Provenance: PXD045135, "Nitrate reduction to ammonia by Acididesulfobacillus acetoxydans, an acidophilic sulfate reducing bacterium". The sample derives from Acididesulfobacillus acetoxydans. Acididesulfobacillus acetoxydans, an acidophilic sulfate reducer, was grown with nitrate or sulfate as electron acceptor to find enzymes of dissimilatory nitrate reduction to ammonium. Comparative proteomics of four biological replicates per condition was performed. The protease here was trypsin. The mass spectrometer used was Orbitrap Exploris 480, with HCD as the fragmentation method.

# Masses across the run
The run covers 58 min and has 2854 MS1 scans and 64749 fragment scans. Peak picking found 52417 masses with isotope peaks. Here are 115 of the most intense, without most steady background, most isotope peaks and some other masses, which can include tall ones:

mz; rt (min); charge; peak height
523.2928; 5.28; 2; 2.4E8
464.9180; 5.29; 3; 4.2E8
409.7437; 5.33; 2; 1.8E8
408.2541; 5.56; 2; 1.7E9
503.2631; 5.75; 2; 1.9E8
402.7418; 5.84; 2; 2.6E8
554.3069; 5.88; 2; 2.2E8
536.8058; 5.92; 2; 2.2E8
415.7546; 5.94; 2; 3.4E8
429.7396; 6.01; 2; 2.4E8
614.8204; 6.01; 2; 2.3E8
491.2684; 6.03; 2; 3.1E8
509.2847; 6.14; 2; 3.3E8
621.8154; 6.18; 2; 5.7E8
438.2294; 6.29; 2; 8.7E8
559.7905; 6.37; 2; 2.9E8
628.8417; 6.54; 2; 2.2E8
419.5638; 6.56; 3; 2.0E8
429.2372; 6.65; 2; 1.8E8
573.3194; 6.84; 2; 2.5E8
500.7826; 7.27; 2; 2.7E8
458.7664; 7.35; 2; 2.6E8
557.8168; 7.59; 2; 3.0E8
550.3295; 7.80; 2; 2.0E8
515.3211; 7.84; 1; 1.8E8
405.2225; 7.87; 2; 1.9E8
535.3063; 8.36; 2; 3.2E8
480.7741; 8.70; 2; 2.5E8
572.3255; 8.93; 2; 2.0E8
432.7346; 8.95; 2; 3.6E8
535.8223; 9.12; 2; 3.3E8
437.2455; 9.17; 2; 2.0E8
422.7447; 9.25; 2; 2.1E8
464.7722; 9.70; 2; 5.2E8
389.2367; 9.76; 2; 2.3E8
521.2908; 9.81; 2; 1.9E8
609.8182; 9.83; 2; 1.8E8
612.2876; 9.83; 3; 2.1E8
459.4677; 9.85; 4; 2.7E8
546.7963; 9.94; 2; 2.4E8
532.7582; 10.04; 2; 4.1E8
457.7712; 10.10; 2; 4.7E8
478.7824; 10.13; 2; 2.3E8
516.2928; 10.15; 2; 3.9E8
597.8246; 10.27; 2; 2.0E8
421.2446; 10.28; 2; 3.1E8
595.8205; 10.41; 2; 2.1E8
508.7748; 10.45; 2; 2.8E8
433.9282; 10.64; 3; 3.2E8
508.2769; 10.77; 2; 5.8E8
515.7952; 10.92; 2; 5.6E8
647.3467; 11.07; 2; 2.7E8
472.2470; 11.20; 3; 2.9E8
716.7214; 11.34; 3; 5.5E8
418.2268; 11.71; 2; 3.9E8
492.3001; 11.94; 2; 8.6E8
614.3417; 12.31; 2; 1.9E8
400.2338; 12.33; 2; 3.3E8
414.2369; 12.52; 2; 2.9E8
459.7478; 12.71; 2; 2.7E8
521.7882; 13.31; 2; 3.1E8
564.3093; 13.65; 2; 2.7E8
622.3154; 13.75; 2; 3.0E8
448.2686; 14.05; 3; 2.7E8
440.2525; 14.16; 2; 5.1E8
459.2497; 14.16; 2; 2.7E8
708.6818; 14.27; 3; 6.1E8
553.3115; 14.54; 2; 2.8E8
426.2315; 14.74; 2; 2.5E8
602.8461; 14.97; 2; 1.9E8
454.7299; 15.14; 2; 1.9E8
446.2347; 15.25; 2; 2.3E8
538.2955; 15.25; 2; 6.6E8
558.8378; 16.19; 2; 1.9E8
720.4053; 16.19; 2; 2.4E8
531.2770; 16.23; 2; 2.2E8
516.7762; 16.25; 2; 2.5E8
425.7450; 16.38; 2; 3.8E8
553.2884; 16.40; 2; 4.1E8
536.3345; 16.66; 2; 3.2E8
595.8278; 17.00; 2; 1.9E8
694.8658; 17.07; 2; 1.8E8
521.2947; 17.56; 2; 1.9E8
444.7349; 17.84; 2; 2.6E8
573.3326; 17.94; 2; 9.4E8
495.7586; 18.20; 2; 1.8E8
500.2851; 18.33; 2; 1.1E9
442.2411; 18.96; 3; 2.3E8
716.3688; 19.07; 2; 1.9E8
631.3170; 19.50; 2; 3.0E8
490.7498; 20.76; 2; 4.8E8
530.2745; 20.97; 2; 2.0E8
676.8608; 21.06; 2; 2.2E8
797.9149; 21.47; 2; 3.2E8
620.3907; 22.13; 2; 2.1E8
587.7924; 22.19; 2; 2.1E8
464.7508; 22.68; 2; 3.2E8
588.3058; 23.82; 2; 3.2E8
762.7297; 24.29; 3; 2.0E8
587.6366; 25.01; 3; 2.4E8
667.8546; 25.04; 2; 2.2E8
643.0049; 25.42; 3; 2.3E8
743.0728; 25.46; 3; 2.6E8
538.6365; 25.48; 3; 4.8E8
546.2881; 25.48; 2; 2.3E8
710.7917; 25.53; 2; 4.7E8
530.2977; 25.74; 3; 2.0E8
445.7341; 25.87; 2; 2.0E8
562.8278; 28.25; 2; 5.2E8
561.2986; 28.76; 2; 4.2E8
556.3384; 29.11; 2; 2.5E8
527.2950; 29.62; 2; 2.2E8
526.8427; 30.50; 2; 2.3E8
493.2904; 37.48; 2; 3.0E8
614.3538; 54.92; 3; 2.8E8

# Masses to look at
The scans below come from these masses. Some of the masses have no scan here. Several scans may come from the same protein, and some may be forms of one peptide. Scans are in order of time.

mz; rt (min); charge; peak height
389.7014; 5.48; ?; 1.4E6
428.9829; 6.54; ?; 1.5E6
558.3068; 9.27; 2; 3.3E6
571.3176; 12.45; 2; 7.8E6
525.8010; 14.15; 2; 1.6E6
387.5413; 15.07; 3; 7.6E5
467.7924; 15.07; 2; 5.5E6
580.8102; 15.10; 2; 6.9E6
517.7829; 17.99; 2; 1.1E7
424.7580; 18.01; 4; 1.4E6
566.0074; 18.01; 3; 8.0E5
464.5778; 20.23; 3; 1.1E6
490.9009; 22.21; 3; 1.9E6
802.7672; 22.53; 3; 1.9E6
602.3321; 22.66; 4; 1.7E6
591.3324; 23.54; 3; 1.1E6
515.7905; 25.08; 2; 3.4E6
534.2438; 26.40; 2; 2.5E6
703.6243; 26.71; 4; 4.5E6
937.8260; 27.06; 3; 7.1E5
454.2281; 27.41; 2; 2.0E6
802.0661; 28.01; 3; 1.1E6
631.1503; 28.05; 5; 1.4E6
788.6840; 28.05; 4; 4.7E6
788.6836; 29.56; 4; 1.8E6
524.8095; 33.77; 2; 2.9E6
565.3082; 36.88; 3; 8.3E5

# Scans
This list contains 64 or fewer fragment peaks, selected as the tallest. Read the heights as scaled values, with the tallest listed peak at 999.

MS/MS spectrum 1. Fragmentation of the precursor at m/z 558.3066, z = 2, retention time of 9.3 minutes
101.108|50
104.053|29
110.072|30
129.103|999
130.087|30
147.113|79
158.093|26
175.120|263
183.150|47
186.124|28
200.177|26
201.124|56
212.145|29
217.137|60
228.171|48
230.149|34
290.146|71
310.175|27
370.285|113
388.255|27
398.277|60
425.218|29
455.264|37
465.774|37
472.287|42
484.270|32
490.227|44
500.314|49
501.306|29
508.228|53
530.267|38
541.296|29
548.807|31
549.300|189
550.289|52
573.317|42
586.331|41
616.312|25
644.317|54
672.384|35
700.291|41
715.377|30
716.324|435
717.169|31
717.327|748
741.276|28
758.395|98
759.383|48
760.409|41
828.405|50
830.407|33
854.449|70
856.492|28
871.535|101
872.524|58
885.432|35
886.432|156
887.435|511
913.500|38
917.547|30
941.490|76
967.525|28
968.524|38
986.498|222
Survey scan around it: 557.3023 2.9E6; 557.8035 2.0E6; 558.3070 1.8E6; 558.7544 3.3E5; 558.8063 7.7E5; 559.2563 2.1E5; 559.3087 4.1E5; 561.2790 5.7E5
Suggested sequence: MLRENPSLR (near certain, 99%)
Protein: Aminotransferase class I and II (DEACI_2848, A0A8S0Y3K8)
Ions assigned:
ion	m/z
y1	175.120
y4	472.287
y5	586.331
y6	715.377
b4	530.267
b5	644.317
b7	828.405
b8	941.490
y1-17	158.093
y4-17	455.264
y7-17	854.449
y8-17	967.525
y8-17(2+)	484.270
a2	217.137
a8	913.500
prec-18(2+)	549.300
imm M	104.053
Another precursor seems to contribute: KVGIPEAEDR, 2+, precursor 557.30. Ions: b2 228.171, y2 290.146, b4 398.277, y4 490.227, y6 716.324, y8 886.432

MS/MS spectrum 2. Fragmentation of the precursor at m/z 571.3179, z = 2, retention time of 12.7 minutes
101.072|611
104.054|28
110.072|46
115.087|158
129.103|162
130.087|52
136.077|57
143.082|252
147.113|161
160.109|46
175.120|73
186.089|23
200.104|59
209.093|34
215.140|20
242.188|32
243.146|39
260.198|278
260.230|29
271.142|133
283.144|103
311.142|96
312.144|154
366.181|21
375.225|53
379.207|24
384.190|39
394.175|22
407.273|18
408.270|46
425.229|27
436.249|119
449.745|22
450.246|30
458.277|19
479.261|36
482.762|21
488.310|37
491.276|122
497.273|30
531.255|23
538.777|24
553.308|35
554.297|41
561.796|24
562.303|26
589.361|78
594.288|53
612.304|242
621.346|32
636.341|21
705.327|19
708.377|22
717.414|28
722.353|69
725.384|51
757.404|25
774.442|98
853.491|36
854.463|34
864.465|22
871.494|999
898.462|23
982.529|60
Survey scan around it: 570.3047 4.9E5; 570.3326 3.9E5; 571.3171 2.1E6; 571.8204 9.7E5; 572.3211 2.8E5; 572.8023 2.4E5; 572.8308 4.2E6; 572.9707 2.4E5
Suggested sequence: AAQPGQTIDIK (near certain, 99%)
Protein: Parallel beta-helix repeat (Two copies) (DEACI_0713, A0A8S0WLL6)
Ions assigned:
ion	m/z
y1	147.113
y2	260.198
y3	375.225
y4	488.310
y5	589.361
y6	717.414
y7	774.442
y8	871.494
y8(2+)	436.249
b2	143.082
b3	271.142
y1-18	129.103
y1-17	130.087
y2-18	242.188
y7-17(2+)	379.207
y8-18	853.491
y8-17	854.463
y9-17	982.529
y9-18(2+)	491.276
a2	115.087
a3	243.146
internal GQ	186.089
internal AQ	200.104
internal TI	215.140
internal QPG	283.144
internal PGQT	384.190
internal PGQTI	497.273
internal PGQTID	612.304
imm Q	101.072

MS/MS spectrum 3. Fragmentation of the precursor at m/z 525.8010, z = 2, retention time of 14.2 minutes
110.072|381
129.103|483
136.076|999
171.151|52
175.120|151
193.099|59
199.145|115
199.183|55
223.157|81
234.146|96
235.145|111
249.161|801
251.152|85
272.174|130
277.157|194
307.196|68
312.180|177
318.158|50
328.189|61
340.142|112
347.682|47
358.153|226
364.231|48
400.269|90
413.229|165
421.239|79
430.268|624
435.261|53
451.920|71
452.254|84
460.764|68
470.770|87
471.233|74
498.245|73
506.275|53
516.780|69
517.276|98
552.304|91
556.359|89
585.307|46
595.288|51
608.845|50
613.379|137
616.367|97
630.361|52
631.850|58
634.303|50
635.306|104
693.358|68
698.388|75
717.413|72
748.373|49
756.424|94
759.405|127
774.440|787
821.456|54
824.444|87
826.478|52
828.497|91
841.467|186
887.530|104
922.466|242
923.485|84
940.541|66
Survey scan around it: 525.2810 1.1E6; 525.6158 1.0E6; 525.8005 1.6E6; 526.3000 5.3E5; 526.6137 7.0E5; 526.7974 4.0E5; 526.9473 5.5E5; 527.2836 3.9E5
Suggested sequence: YLGTSVPVSK (near certain, 99%)
Protein: Cobalamin B12-binding domain protein (DEACI_0850, A0A8S0W202)
Ions assigned:
ion	m/z
y2	234.146
y4	430.268
y6	616.367
y7	717.413
y8	774.440
y9	887.530
b2	277.157
y1-18	129.103
y8-18	756.424
y9-18(2+)	435.261
a2	249.161
prec-17(2+)	517.276
imm Y	136.076
Another precursor seems to contribute: GYHLYVGGNGGVKPR, 3+, precursor 525.28. Ions: y1 175.120, y2 272.174, b3 358.153, y3 400.269, y5 556.359, y6 613.379, b5 634.303, y9 841.467, y10 940.541

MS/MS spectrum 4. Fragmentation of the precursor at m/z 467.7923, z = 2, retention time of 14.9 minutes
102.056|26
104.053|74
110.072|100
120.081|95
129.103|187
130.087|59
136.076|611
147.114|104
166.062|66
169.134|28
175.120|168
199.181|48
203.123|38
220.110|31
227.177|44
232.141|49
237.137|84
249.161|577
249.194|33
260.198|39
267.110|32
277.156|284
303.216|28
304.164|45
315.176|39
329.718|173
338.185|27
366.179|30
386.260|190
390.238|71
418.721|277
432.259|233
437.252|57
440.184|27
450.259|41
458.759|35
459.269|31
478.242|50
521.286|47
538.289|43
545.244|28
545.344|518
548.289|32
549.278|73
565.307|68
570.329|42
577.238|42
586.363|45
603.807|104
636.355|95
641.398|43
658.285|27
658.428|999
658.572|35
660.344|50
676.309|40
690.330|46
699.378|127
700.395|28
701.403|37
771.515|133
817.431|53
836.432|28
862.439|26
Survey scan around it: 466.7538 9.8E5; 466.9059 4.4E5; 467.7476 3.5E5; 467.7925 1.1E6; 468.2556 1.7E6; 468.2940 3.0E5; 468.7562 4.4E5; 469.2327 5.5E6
Suggested sequence: YLLLKER (near certain, 99%)
Protein: Aminotransferase class I and II (DEACI_2848, A0A8S0Y3K8)
Ions assigned:
ion	m/z
y1	175.120
y2	304.164
y3	432.259
y4	545.344
y5	658.428
y5(2+)	329.718
y6	771.515
y6(2+)	386.260
b2	277.156
b3	390.238
y5-17	641.398
a2	249.161
internal LL-28	199.181
internal LL	227.177
imm E	102.056
imm Y	136.076
Another precursor seems to contribute: VHEYFLK, 2+, precursor 468.26. Ions: y1 147.114, b2 237.137, y2 260.198, b3 366.179, y4 570.329, b5 676.309, y5 699.378, y6 836.432

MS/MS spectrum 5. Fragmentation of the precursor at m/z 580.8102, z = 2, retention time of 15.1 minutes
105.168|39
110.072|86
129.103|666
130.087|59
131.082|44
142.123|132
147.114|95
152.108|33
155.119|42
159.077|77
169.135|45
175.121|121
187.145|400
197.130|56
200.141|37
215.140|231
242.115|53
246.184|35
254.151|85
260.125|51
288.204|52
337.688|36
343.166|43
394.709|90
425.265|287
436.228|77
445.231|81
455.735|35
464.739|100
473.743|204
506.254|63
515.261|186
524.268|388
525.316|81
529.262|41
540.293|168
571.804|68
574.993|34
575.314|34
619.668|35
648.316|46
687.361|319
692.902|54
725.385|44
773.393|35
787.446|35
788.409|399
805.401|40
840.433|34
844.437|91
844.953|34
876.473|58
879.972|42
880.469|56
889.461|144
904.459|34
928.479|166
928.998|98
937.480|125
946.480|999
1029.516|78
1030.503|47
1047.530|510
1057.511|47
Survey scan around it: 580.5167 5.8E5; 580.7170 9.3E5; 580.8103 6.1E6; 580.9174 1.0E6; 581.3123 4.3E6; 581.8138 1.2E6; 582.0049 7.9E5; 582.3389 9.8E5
Suggested sequence: ITGTTFDHLR (near certain, 99%)
Protein: Parallel beta-helix repeat (Two copies) (DEACI_0713, A0A8S0WLL6)
Ions assigned:
ion	m/z
y1	175.121
y2	288.204
y3	425.265
y4	540.293
y5	687.361
y6	788.409
y6(2+)	394.709
y7	889.461
y7(2+)	445.231
y8	946.480
y8(2+)	473.743
y9	1047.530
y9(2+)	524.268
b2	215.140
y7-18(2+)	436.228
y8-18(2+)	464.739
y9-18	1029.516
y9-17	1030.503
y9-18(2+)	515.261
b2-18	197.130
b3-18	254.151
a2	187.145
prec-18(2+)	571.804
internal TG-28	131.082
internal TG	159.077
internal TGT-18	242.115
internal TGT	260.125
imm H	110.072

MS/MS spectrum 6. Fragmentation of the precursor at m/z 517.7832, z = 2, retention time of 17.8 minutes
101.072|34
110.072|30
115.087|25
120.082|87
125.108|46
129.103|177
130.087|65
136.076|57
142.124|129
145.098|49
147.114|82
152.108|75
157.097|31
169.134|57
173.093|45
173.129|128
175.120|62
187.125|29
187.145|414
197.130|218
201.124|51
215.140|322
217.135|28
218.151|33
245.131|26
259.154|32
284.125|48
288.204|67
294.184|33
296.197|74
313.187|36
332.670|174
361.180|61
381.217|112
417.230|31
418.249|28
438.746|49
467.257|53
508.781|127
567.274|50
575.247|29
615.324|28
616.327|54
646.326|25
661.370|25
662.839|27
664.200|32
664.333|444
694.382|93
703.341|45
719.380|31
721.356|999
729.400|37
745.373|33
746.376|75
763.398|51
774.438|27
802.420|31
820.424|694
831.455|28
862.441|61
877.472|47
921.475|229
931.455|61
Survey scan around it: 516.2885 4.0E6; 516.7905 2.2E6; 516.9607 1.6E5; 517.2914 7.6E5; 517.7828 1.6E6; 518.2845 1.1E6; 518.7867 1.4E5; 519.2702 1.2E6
Suggested sequence: LTVGPGESFK (near certain, 99%)
Protein: Parallel beta-helix repeat (Two copies) (DEACI_0713, A0A8S0WLL6)
Ions assigned:
ion	m/z
y1	147.114
y2	294.184
y3	381.217
y6	664.333
y6(2+)	332.670
y7	721.356
y7(2+)	361.180
y8	820.424
y9	921.475
b2	215.140
y1-18	129.103
y1-17	130.087
y6-18	646.326
y7-18	703.341
y8-18	802.420
b2-18	197.130
b3-18	296.197
a2	187.145
prec-18(2+)	508.781
internal VG	157.097
internal TV-28	173.129
internal TV	201.124
internal PGE	284.125
imm F	120.082

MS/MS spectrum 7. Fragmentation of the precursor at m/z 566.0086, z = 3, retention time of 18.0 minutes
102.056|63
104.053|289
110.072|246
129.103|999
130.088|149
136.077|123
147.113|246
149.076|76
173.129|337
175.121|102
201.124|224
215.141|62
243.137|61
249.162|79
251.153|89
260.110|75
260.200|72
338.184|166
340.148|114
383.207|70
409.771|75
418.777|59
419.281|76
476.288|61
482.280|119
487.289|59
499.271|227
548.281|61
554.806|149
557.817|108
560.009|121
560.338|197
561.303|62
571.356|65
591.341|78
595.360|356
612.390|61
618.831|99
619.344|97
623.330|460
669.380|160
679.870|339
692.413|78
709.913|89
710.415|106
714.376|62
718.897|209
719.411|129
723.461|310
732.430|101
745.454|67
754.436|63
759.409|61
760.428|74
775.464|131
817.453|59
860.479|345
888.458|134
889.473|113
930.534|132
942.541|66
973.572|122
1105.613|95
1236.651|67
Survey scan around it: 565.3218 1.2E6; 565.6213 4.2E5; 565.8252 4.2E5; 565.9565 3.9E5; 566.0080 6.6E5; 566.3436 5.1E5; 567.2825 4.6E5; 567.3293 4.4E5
Suggested sequence: RPEVLKIDEEKVLK (near certain, 99%)
Protein: Small ribosomal subunit protein bS16 (rpsP, A0A8S0Y430)
Ions assigned:
ion	m/z
y1	147.113
y2	260.200
y6	745.454
y7	860.479
y8	973.572
y8(2+)	487.289
b3	383.207
b4	482.280
b5	595.360
b6	723.461
b7(2+)	418.777
b8(2+)	476.288
b11(2+)	669.380
b13(2+)	775.464
y1-18	129.103
y1-17	130.088
b7-18(2+)	409.771
b12-18(2+)	709.913
b12-17(2+)	710.415
prec-18(3+)	560.009
prec-17(3+)	560.338
imm E	102.056

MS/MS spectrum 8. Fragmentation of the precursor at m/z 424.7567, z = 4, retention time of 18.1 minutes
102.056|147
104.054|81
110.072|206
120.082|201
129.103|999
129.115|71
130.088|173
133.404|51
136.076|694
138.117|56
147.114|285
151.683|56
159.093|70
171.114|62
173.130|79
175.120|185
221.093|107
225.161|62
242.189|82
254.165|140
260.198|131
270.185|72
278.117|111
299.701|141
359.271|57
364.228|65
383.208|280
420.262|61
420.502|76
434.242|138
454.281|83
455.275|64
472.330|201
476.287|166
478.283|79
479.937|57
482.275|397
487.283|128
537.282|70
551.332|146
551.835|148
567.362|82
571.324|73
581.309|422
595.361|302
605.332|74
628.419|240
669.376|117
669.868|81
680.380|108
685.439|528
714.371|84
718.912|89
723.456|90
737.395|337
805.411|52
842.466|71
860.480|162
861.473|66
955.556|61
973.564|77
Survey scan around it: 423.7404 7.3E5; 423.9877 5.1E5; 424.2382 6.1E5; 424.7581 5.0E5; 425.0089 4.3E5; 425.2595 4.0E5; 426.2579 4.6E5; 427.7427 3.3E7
The same neutral mass as scan 7, in a different charge state and at about the same time. Recurring here: that scan's b6, b8(2+), b11(2+), y1, y2, y7, y8 and y8(2+).
Suggested sequence: RPEVLKIDEEKVLK (near certain, 99%)
Protein: Small ribosomal subunit protein bS16 (rpsP, A0A8S0Y430)
Ions assigned:
ion	m/z
y1	147.114
y2	260.198
y3	359.271
y7	860.480
y8	973.564
y8(2+)	487.283
y9(2+)	551.332
b2	254.165
b3	383.208
b4	482.275
b5	595.361
b6	723.456
b8(2+)	476.287
b10(2+)	605.332
b11(2+)	669.376
b12(2+)	718.912
y1-18	129.103
y1-17	130.088
y2-18	242.189
y5-18(2+)	299.701
y6-18(2+)	364.228
y7-18	842.466
y8-18	955.556
y8-18(2+)	478.283
a1	129.115
a4	454.281
a5	567.362
prec-18(4+)	420.262
prec-17(4+)	420.502
imm E	102.056
y9(2+) iso1	551.835
Another precursor seems to contribute: IGVFTSAR, 2+, precursor 425.75. Ions: b2 171.114, y1 175.120, b3 270.185, y4 434.242, y5 581.309, y6 680.380, y7 737.395

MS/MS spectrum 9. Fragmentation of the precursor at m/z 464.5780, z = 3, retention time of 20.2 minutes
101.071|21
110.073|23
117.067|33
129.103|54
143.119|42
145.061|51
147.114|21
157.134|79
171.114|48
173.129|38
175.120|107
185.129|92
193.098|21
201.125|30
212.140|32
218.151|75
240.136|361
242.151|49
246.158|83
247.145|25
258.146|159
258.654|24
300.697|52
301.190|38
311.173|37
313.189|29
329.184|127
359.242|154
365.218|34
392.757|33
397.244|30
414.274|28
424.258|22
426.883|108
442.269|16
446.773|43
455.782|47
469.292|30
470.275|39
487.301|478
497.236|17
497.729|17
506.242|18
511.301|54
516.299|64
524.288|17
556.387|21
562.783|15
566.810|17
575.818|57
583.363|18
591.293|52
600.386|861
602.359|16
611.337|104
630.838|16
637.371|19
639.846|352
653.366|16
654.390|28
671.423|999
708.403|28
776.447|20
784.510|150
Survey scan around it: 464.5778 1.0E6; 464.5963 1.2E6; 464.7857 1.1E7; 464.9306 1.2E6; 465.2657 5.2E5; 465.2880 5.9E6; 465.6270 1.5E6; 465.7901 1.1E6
Suggested sequence: LPGIQDDHPLMR (very likely, 90%)
Protein: Parallel beta-helix repeat (Two copies) (DEACI_0713, A0A8S0WLL6)
Ions assigned:
ion	m/z
y1	175.120
y4	516.299
y4(2+)	258.654
y5	653.366
y8(2+)	506.242
y9(2+)	562.783
y10(2+)	591.293
y11(3+)	426.883
y8-18(2+)	497.236
y8-17(2+)	497.729
imm Q	101.071
imm H	110.073
Another precursor seems to contribute: GSLALQIAR, 2+, precursor 464.78. Ions: b2 145.061, y2 246.158, b3 258.146, b4 329.184, y3 359.242, b5 442.269, y4 487.301, y5 600.386, y6 671.423, y7 784.510

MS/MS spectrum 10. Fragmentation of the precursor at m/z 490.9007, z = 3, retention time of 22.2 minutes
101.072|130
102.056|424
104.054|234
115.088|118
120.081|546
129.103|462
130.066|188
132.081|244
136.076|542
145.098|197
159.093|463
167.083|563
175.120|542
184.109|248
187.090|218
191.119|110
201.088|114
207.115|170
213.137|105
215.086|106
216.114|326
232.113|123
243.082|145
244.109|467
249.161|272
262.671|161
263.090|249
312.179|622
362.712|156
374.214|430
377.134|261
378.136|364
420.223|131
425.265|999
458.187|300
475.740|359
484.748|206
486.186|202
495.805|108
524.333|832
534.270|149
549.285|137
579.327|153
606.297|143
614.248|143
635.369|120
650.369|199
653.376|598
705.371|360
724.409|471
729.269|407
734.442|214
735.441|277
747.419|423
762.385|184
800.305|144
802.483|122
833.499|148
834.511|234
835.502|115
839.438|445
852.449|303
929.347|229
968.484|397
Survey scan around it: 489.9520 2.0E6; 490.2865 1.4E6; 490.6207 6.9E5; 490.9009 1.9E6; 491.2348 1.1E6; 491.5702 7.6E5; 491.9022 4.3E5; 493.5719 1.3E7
Suggested sequence: QMGWEDAEVIHR (near certain, 99%)
Protein: Cobalamin B12-binding domain protein (DEACI_0850, A0A8S0W202)
Ions assigned:
ion	m/z
y1	175.120
y2	312.179
y3	425.265
y3(2+)	213.137
y4	524.333
y4(2+)	262.671
y5	653.376
y6	724.409
y6(2+)	362.712
y7	839.438
y7(2+)	420.223
y8	968.484
y8(2+)	484.748
y10(2+)	606.297
y5-18	635.369
y8-18(2+)	475.740
b2-17	243.082
b4-17	486.186
b5-18	614.248
b6-18	729.269
b7-18	800.305
b8-18	929.347
a1	101.072
a2	232.113
internal AE	201.088
internal GW-28	216.114
internal GW	244.109
imm E	102.056
imm M	104.054
imm W	159.093

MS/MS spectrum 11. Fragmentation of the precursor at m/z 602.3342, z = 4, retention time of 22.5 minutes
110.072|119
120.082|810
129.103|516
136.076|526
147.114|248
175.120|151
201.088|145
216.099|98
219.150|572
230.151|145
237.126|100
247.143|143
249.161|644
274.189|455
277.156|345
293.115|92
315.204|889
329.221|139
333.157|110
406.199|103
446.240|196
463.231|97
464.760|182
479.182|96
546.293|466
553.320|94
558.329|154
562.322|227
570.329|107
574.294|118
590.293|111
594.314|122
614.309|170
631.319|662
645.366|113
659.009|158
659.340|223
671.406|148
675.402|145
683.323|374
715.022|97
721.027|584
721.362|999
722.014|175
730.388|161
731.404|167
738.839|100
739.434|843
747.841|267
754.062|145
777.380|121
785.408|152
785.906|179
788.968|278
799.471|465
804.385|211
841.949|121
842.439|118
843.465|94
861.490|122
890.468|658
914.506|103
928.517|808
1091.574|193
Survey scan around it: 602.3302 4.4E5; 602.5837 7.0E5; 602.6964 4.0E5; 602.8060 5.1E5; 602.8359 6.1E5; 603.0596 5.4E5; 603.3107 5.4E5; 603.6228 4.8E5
Suggested sequence: GGTYPEHVVIDKPVALVGQGDVR (very likely, 90%)
Protein: Parallel beta-helix repeat (Two copies) (DEACI_0713, A0A8S0WLL6)
Ions assigned:
ion	m/z
y1	175.120
y2	274.189
y4	446.240
y5	574.294
y6	631.319
y7	730.388
y8	843.465
y9	914.506
b3	216.099
imm H	110.072
imm Y	136.076

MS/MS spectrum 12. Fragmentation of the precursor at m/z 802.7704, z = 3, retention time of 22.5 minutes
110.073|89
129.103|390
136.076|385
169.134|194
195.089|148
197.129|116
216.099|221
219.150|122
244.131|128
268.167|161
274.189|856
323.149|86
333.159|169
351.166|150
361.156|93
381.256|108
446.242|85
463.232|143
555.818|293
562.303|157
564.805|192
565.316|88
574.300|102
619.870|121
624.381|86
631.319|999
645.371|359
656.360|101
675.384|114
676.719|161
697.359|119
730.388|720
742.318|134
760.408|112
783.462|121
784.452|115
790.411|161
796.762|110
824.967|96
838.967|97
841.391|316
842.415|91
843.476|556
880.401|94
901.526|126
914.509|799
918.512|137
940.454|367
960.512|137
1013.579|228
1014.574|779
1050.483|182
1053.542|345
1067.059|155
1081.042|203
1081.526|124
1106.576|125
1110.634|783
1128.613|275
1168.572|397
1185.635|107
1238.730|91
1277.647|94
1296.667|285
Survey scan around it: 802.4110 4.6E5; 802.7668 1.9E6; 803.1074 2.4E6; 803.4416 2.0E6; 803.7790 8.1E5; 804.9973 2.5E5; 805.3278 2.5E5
The same neutral mass as scan 11, at another charge and at about the same time. Recurring here: that scan's b3, y2, y4, y5, y6, y7, y8 and y9.
Suggested sequence: GGTYPEHVVIDKPVALVGQGDVR (near certain, 99%)
Protein: Parallel beta-helix repeat (Two copies) (DEACI_0713, A0A8S0WLL6)
Ions assigned:
ion	m/z
y2	274.189
y4	446.242
y5	574.300
y6	631.319
y7	730.388
y8	843.476
y9	914.509
y10	1013.579
y11	1110.634
y11(2+)	555.818
y12	1238.730
y12(2+)	619.870
y15(2+)	783.462
y17(2+)	901.526
y19(2+)	1014.574
b3	216.099
b7	742.318
b8	841.391
b9	940.454
b10	1053.542
b11	1168.572
b12	1296.667
b13(2+)	697.359
b16(2+)	838.967
b21(2+)	1067.059
b4-18	361.156
prec-18(3+)	796.762
internal PV-28	169.134
internal PV	197.129
internal DK	244.131
internal PVA	268.167
internal PEHV	463.232
internal PEHVV	562.303
internal PEHVVI	675.384
imm H	110.073
imm Y	136.076
Another precursor seems to contribute: GHQVEAEELGLNPASLDPSSARK, 3+, precursor 802.41. Ions: b2 195.089, b3 323.149, y6 645.371, y9 960.512, y11 1128.613

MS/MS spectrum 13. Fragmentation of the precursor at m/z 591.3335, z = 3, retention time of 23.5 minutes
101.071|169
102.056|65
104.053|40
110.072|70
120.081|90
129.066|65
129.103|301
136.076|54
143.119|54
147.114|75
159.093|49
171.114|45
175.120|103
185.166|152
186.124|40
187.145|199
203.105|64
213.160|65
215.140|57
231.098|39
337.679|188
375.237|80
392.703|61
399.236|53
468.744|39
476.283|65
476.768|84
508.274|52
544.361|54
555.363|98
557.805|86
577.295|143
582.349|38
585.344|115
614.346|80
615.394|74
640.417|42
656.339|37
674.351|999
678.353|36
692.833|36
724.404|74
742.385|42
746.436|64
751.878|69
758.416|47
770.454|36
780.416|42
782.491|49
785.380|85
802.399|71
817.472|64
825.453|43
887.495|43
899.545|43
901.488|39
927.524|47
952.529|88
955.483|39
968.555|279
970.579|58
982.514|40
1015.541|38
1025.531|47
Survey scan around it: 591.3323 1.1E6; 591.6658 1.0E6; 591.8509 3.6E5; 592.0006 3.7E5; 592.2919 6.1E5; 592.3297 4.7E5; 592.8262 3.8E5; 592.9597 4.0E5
Suggested sequence: VLKWLTTGAQPSDTVR (near certain, 99%)
Protein: Small ribosomal subunit protein bS16 (rpsP, A0A8S0Y430)
Ions assigned:
ion	m/z
y1	175.120
y3	375.237
y5	577.295
y6	674.351
y6(2+)	337.679
y7	802.399
y14(2+)	780.416
b2	213.160
b5	640.417
b8	899.545
b9	970.579
y6-18	656.339
y7-17	785.380
y7-18(2+)	392.703
a2	185.166
imm Q	101.071
imm W	159.093

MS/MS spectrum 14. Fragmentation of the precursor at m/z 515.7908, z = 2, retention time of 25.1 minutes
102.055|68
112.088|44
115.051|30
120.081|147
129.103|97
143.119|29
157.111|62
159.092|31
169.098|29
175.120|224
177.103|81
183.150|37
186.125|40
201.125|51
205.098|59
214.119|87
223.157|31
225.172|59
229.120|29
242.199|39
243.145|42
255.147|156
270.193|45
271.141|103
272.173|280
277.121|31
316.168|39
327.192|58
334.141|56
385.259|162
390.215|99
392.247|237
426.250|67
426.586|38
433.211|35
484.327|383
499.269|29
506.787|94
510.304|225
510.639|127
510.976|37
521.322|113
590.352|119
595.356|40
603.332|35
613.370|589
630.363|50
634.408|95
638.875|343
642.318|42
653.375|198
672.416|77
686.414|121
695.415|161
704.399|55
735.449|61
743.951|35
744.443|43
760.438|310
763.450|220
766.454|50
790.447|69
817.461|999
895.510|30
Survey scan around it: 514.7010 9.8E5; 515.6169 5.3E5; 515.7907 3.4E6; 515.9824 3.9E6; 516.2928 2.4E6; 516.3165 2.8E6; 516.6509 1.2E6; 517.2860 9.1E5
Suggested sequence: GGVGFEVIPR (near certain, 99%)
Protein: Cobalamin B12-binding domain protein (DEACI_0850, A0A8S0W202)
Ions assigned:
ion	m/z
y1	175.120
y2	272.173
y3	385.259
y4	484.327
y5	613.370
y6	760.438
y7	817.461
b2	115.051
b3	214.119
b4	271.141
y1-18	157.111
y2-17	255.147
y5-18	595.356
a3	186.125
a4	243.145
prec-18(2+)	506.787
internal GF-28	177.103
internal EV-28	201.125
internal GF	205.098
internal EV	229.120
internal FE	277.121
internal GFE	334.141
internal VGFE	433.211
imm E	102.055
imm R-17	112.088
imm F	120.081

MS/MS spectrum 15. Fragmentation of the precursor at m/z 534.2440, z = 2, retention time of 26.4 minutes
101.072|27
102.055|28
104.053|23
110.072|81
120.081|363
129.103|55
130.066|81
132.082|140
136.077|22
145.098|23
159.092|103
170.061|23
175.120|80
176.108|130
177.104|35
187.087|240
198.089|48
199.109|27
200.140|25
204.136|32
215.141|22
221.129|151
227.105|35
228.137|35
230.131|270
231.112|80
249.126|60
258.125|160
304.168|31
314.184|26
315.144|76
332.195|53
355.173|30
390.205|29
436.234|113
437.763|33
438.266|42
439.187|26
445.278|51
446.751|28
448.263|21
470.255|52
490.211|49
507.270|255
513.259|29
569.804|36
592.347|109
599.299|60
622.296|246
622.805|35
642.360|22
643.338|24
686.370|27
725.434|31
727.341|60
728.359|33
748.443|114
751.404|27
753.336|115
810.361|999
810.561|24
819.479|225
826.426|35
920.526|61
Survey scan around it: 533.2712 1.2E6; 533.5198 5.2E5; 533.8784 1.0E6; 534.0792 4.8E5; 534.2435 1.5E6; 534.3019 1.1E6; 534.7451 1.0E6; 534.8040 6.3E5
Suggested sequence: AWGMDAGFGR (near certain, 99%)
Protein: Cobalamin B12-binding domain protein (DEACI_0850, A0A8S0W202)
Ions assigned:
ion	m/z
y1	175.120
y4	436.234
y5	507.270
y6	622.296
y7	753.336
y8	810.361
b2	258.125
b3	315.144
y9-17(2+)	490.211
a2	230.131
imm M	104.053
imm F	120.081
imm W	159.092
Another precursor seems to contribute: FTAGVFLQGK, 2+, precursor 534.30. Ions: y2 204.136, b2 249.126, y3 332.195, y4 445.278, y5 592.347, y7 748.443, y8 819.479, y9 920.526

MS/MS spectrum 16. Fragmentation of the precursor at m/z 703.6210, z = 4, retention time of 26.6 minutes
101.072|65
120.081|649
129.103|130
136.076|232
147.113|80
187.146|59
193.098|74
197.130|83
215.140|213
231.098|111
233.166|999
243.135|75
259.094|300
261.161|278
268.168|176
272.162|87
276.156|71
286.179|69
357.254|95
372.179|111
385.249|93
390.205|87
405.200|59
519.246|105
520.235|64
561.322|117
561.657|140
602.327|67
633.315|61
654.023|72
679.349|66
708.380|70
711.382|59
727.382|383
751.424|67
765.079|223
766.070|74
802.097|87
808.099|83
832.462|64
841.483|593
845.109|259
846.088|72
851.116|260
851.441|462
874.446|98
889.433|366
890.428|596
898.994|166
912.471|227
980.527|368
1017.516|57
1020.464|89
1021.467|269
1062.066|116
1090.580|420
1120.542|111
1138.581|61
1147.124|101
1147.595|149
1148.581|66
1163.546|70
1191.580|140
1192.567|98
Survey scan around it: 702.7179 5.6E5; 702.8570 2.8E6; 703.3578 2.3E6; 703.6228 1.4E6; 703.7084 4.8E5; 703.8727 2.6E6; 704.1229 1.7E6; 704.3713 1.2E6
Suggested sequence: FIEEIGYYDPTKRPEVLKIDEEK (near certain, 99%)
Protein: Small ribosomal subunit protein bS16 (rpsP, A0A8S0Y430)
Ions assigned:
ion	m/z
y1	147.113
y2	276.156
y3	405.200
y4	520.235
y5	633.315
y14(2+)	841.483
y14(3+)	561.322
y15(2+)	898.994
y16(2+)	980.527
y16(3+)	654.023
y17(2+)	1062.066
y17(3+)	708.380
y18(2+)	1090.580
y18(3+)	727.382
y19(2+)	1147.124
y19(3+)	765.079
y20(3+)	808.099
y21(3+)	851.116
b2	261.161
b3	390.205
b4	519.246
b21(3+)	846.088
y1-18	129.103
y14-18(2+)	832.462
y19-17(2+)	1138.581
b17-17(2+)	1017.516
a2	233.166
internal IE-28	215.140
internal EE-28	231.098
internal IE	243.135
internal EE	259.094
internal IEE	372.179
imm F	120.081
imm Y	136.076
y14(3+) iso1	561.657

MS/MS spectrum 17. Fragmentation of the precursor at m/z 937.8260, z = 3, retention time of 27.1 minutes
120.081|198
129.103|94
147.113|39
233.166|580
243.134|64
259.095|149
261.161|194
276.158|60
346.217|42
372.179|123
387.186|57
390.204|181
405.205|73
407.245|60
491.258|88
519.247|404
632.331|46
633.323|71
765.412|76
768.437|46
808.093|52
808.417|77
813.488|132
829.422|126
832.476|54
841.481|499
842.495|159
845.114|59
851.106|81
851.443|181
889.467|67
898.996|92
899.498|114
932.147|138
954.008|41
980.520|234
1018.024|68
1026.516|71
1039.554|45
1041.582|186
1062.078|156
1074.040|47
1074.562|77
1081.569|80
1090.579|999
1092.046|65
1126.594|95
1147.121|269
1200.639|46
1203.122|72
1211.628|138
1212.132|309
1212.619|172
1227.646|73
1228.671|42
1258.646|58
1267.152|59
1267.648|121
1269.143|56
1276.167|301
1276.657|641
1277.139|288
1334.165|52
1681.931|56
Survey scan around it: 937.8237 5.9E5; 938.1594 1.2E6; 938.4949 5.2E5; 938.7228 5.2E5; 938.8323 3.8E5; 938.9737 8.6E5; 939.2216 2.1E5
The same neutral mass as scan 16, at another charge and at about the same time. Shared peaks include scan 16's y3, y14(2+), y15(2+), y16(2+), y18(2+), y19(2+), y20(3+) and y21(3+).
Suggested sequence: FIEEIGYYDPTKRPEVLKIDEEK (very likely, 90%)
Protein: Small ribosomal subunit protein bS16 (rpsP, A0A8S0Y430)
Ions assigned:
ion	m/z
y1	147.113
y2	276.158
y3	405.205
y14	1681.931
y14(2+)	841.481
y15(2+)	898.996
y16(2+)	980.520
y18(2+)	1090.579
y19(2+)	1147.121
y20(2+)	1211.628
y20(3+)	808.093
y21(2+)	1276.167
y21(3+)	851.106
b2	261.161
b3	390.204
b4	519.247
b5	632.331
y1-18	129.103
y3-18	387.186
y14-18(2+)	832.476
y20-17(2+)	1203.122
y21-18(2+)	1267.152
y21-17(2+)	1267.648
b18-17(2+)	1081.569
a2	233.166
prec-17(3+)	932.147
internal IE	243.134
internal EE	259.095
internal IEE	372.179
imm F	120.081
y21(3+) iso1	851.443
y15(2+) iso1	899.498
y20(2+) iso1	1212.132

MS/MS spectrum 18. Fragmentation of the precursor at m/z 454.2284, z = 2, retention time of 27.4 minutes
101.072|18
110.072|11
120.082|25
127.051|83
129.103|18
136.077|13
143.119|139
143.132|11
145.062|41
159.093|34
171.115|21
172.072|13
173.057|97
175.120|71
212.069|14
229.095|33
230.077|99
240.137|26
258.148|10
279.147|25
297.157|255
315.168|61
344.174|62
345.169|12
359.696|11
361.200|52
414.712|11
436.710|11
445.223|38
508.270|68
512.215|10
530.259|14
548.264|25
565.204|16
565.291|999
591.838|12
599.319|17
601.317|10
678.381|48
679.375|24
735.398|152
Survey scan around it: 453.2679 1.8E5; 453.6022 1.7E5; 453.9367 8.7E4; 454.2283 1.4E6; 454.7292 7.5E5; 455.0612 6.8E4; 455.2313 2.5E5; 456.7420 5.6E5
Suggested sequence: GDGIGFWR (near certain, 99%)
Protein: Parallel beta-helix repeat (Two copies) (DEACI_0713, A0A8S0WLL6)
Ions assigned:
ion	m/z
y1	175.120
y2	361.200
y3	508.270
y4	565.291
y5	678.381
y6	735.398
b2	173.057
b3	230.077
y2-17	344.174
y4-17	548.264
b3-18	212.069
a2	145.062
prec-18(2+)	445.223
internal GI-28	143.119
internal GI	171.115
imm F	120.082
imm W	159.093

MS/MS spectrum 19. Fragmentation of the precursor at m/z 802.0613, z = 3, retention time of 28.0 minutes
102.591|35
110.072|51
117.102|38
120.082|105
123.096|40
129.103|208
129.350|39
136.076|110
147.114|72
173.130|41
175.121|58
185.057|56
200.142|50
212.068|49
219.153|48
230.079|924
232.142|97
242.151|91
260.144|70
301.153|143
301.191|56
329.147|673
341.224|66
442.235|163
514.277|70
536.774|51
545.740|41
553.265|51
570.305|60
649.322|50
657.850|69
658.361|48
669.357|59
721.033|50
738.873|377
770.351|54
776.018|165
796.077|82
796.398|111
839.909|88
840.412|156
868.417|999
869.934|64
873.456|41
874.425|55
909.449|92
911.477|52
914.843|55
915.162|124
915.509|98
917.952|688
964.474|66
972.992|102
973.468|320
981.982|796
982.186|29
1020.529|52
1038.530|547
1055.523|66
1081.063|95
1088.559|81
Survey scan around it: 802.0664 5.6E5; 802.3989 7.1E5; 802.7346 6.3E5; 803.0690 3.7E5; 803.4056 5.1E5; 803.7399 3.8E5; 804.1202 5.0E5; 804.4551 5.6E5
Suggested sequence: DNVIQVGSDYGALPNRWSAEGR (near certain, 99%)
Protein: Parallel beta-helix repeat (Two copies) (DEACI_0713, A0A8S0WLL6)
Ions assigned:
ion	m/z
y1	175.121
y2	232.142
y9(2+)	536.774
y13(2+)	738.873
y14(2+)	796.398
y15(2+)	839.909
y16(2+)	868.417
y17(2+)	917.952
y18(2+)	981.982
y19(2+)	1038.530
b2	230.079
b3	329.147
b4	442.235
b6	669.357
y9-17	1055.523
y17-17(2+)	909.449
y18-18(2+)	972.992
y18-17(2+)	973.468
b2-18	212.068
b5-17	553.265
a3	301.153
prec-18(3+)	796.077
internal IQ	242.151
internal VIQ	341.224
imm Y	136.076
y15(2+) iso1	840.412

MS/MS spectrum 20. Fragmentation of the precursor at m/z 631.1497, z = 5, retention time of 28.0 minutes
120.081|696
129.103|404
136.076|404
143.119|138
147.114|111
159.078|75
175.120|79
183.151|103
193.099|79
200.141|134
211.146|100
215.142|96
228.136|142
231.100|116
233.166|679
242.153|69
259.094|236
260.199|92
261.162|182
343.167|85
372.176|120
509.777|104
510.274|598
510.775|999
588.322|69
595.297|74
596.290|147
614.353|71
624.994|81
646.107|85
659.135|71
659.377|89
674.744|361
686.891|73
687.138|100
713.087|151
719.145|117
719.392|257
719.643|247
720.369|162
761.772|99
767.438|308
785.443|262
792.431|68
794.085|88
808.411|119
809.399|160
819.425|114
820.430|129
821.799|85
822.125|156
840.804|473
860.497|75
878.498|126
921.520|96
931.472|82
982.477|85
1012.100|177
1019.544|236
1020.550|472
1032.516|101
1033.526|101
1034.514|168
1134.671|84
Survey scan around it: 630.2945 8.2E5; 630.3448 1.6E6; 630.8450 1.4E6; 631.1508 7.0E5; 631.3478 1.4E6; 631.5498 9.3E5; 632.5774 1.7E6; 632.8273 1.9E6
Relative to scan 17, this peptide measures about 340.26 Da heavier. Recurring here: scan 17's b2 and y1. Moved by the same mass, divided by the ion's charge: that scan's y20(3+) to 921.520 (y23(3+) here).
Suggested sequence: FIEEIGYYDPTKRPEVLKIDEEKVLK (very likely, 90%)
Protein: Small ribosomal subunit protein bS16 (rpsP, A0A8S0Y430)
Ions assigned:
ion	m/z
y1	147.114
y2	260.199
y17(3+)	674.744
y18(3+)	713.087
y19(3+)	767.438
y20(3+)	821.799
y21(3+)	840.804
y22(3+)	878.498
y23(3+)	921.520
b2	261.162
y1-18	129.103
a2	233.166
imm F	120.081
imm Y	136.076

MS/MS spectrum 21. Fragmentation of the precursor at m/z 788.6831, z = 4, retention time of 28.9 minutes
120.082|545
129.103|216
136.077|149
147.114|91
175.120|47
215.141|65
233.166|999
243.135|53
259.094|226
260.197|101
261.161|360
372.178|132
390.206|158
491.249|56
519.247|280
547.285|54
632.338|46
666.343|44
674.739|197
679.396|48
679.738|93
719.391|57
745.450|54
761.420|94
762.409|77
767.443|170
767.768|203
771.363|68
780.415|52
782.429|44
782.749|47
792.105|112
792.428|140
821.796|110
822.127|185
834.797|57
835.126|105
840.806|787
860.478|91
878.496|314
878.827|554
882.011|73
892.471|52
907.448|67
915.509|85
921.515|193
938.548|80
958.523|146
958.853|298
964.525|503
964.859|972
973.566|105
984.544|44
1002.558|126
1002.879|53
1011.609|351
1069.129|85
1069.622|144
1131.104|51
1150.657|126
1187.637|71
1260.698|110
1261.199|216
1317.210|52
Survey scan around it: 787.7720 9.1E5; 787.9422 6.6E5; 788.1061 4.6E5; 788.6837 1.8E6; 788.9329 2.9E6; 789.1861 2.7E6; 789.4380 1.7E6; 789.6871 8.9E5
The same neutral mass as scan 20, at another charge. Recurring here: that scan's y1, y2, y17(3+), y19(3+), y20(3+), y21(3+), y22(3+) and y23(3+).
Suggested sequence: FIEEIGYYDPTKRPEVLKIDEEKVLK (near certain, 99%)
Protein: Small ribosomal subunit protein bS16 (rpsP, A0A8S0Y430)
Ions assigned:
ion	m/z
y1	147.114
y2	260.197
y6	745.450
y7	860.478
y8	973.566
y17(2+)	1011.609
y17(3+)	674.739
y18(2+)	1069.129
y19(2+)	1150.657
y19(3+)	767.443
y20(3+)	821.796
y21(2+)	1260.698
y21(3+)	840.806
y22(3+)	878.496
y23(3+)	921.515
y24(3+)	964.525
b2	261.161
b3	390.206
b4	519.247
b5	632.338
b24(3+)	964.859
y1-18	129.103
a2	233.166
internal IE-28	215.141
internal IE	243.135
internal EE	259.094
internal IEE	372.178
imm F	120.082
imm Y	136.077
y20(3+) iso1	822.127
y22(3+) iso1	878.827
y18(2+) iso1	1069.622
y21(2+) iso1	1261.199

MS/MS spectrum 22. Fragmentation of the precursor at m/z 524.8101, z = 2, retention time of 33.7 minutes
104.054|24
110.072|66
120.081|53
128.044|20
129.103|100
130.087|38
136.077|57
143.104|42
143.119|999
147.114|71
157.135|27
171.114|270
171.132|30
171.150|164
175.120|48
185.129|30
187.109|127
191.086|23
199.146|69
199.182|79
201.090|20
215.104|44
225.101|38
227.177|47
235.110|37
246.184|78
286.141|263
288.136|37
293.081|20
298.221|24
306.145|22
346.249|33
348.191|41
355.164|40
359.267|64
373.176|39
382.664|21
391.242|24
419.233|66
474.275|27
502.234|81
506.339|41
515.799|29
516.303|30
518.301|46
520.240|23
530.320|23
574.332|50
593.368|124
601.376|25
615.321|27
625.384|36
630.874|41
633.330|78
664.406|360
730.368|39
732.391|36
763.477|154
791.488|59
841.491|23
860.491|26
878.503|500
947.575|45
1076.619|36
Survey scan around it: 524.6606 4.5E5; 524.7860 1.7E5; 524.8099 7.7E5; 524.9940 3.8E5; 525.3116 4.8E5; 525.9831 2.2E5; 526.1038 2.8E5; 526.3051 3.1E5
Suggested sequence: GIDVASFLVK (near certain, 99%)
Protein: Cobalamin B12-binding domain protein (DEACI_0850, A0A8S0W202)
Ions assigned:
ion	m/z
y1	147.114
y2	246.184
y3	359.267
y4	506.339
y5	593.368
y6	664.406
y7	763.477
y8	878.503
b2	171.114
b3	286.141
y1-18	129.103
y1-17	130.087
y8-18	860.491
a2	143.119
prec-18(2+)	515.799
internal DV-28	187.109
internal DV	215.104
internal SF	235.110
internal ASF-18	288.136
internal ASF	306.145
internal SFL	348.191
internal DVAS	373.176
internal ASFL	419.233
imm F	120.081
prec-18(2+) iso1	516.303

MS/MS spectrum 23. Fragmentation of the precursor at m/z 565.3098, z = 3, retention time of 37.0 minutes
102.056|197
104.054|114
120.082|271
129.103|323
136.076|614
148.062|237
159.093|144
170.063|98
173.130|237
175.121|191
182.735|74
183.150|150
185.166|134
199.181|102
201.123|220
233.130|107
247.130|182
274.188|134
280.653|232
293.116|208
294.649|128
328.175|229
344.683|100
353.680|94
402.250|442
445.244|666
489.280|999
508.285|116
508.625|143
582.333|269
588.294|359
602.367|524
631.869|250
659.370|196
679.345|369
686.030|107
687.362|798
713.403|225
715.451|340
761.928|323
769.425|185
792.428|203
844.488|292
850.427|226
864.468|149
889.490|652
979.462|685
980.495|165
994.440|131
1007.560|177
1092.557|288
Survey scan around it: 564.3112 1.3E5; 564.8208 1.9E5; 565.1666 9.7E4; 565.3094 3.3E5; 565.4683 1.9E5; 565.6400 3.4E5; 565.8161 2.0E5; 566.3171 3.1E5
Suggested sequence: RGNPYVYELLSGLGR (near certain, 99%)
Protein: Aminotransferase class I and II (DEACI_2848, A0A8S0Y3K8)
Ions assigned:
ion	m/z
y1	175.121
y4	402.250
y5	489.280
y6	602.367
y7	715.451
y8	844.488
y9	1007.560
b3	328.175
b5	588.294
b5(2+)	294.649
b6	687.362
b7	850.427
b8	979.462
b9	1092.557
a6	659.370
internal LS-28	173.130
internal LS	201.123
internal YE	293.116
imm E	102.056
imm Y	136.076

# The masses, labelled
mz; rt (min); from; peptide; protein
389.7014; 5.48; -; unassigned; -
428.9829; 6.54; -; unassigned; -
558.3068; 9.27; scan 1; MLRENPSLR; Aminotransferase class I and II (A0A8S0Y3K8)
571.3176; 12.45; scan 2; AAQPGQTIDIK; Parallel beta-helix repeat (Two copies) (A0A8S0WLL6)
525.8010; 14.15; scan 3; YLGTSVPVSK; Cobalamin B12-binding domain protein (A0A8S0W202)
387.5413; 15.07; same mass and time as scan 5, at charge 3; ITGTTFDHLR; Parallel beta-helix repeat (Two copies) (A0A8S0WLL6)
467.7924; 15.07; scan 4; YLLLKER; Aminotransferase class I and II (A0A8S0Y3K8)
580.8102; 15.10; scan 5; ITGTTFDHLR; Parallel beta-helix repeat (Two copies) (A0A8S0WLL6)
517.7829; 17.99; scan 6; LTVGPGESFK; Parallel beta-helix repeat (Two copies) (A0A8S0WLL6)
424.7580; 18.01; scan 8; RPEVLKIDEEKVLK; rpsP
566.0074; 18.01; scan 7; RPEVLKIDEEKVLK; rpsP
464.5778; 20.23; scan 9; LPGIQDDHPLMR; Parallel beta-helix repeat (Two copies) (A0A8S0WLL6)
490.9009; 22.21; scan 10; QMGWEDAEVIHR; Cobalamin B12-binding domain protein (A0A8S0W202)
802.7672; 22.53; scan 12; GGTYPEHVVIDKPVALVGQGDVR; Parallel beta-helix repeat (Two copies) (A0A8S0WLL6)
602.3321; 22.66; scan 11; GGTYPEHVVIDKPVALVGQGDVR; Parallel beta-helix repeat (Two copies) (A0A8S0WLL6)
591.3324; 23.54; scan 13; VLKWLTTGAQPSDTVR; rpsP
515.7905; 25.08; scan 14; GGVGFEVIPR; Cobalamin B12-binding domain protein (A0A8S0W202)
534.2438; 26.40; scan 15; AWGMDAGFGR; Cobalamin B12-binding domain protein (A0A8S0W202)
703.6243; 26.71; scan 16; FIEEIGYYDPTKRPEVLKIDEEK; rpsP
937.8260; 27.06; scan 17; FIEEIGYYDPTKRPEVLKIDEEK; rpsP
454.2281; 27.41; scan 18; GDGIGFWR; Parallel beta-helix repeat (Two copies) (A0A8S0WLL6)
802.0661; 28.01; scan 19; DNVIQVGSDYGALPNRWSAEGR; Parallel beta-helix repeat (Two copies) (A0A8S0WLL6)
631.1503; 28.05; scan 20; FIEEIGYYDPTKRPEVLKIDEEKVLK; rpsP
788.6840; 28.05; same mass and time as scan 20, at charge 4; FIEEIGYYDPTKRPEVLKIDEEKVLK; rpsP
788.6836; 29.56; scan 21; FIEEIGYYDPTKRPEVLKIDEEKVLK; rpsP
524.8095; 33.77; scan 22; GIDVASFLVK; Cobalamin B12-binding domain protein (A0A8S0W202)
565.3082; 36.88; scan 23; RGNPYVYELLSGLGR; Aminotransferase class I and II (A0A8S0Y3K8)

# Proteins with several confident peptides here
- Scans 1, 4 and 23: 3 peptides of Aminotransferase class I and II (DEACI_2848, A0A8S0Y3K8). These scans cover residues 55-69, 142-150 and 377-383 of its 474 residues.
- Scans 2, 5, 6, 9, 11, 12, 18 and 19: 7 peptides of Parallel beta-helix repeat (Two copies) (DEACI_0713, A0A8S0WLL6). These scans cover residues 35-44, 52-85, 173-180, 208-217, 330-351 and 413-424 of its 477 residues.
- Scans 3, 10, 14, 15 and 22: 5 peptides of Cobalamin B12-binding domain protein (DEACI_0850, A0A8S0W202). These scans cover residues 444-453, 554-565, 650-659, 720-729 and 733-742 of its 748 residues.
- Scans 7, 8, 13, 16, 17, 20 and 21: 4 peptides of Small ribosomal subunit protein bS16 (rpsP, A0A8S0Y430). These scans cover residues 33-71 of its 87 residues.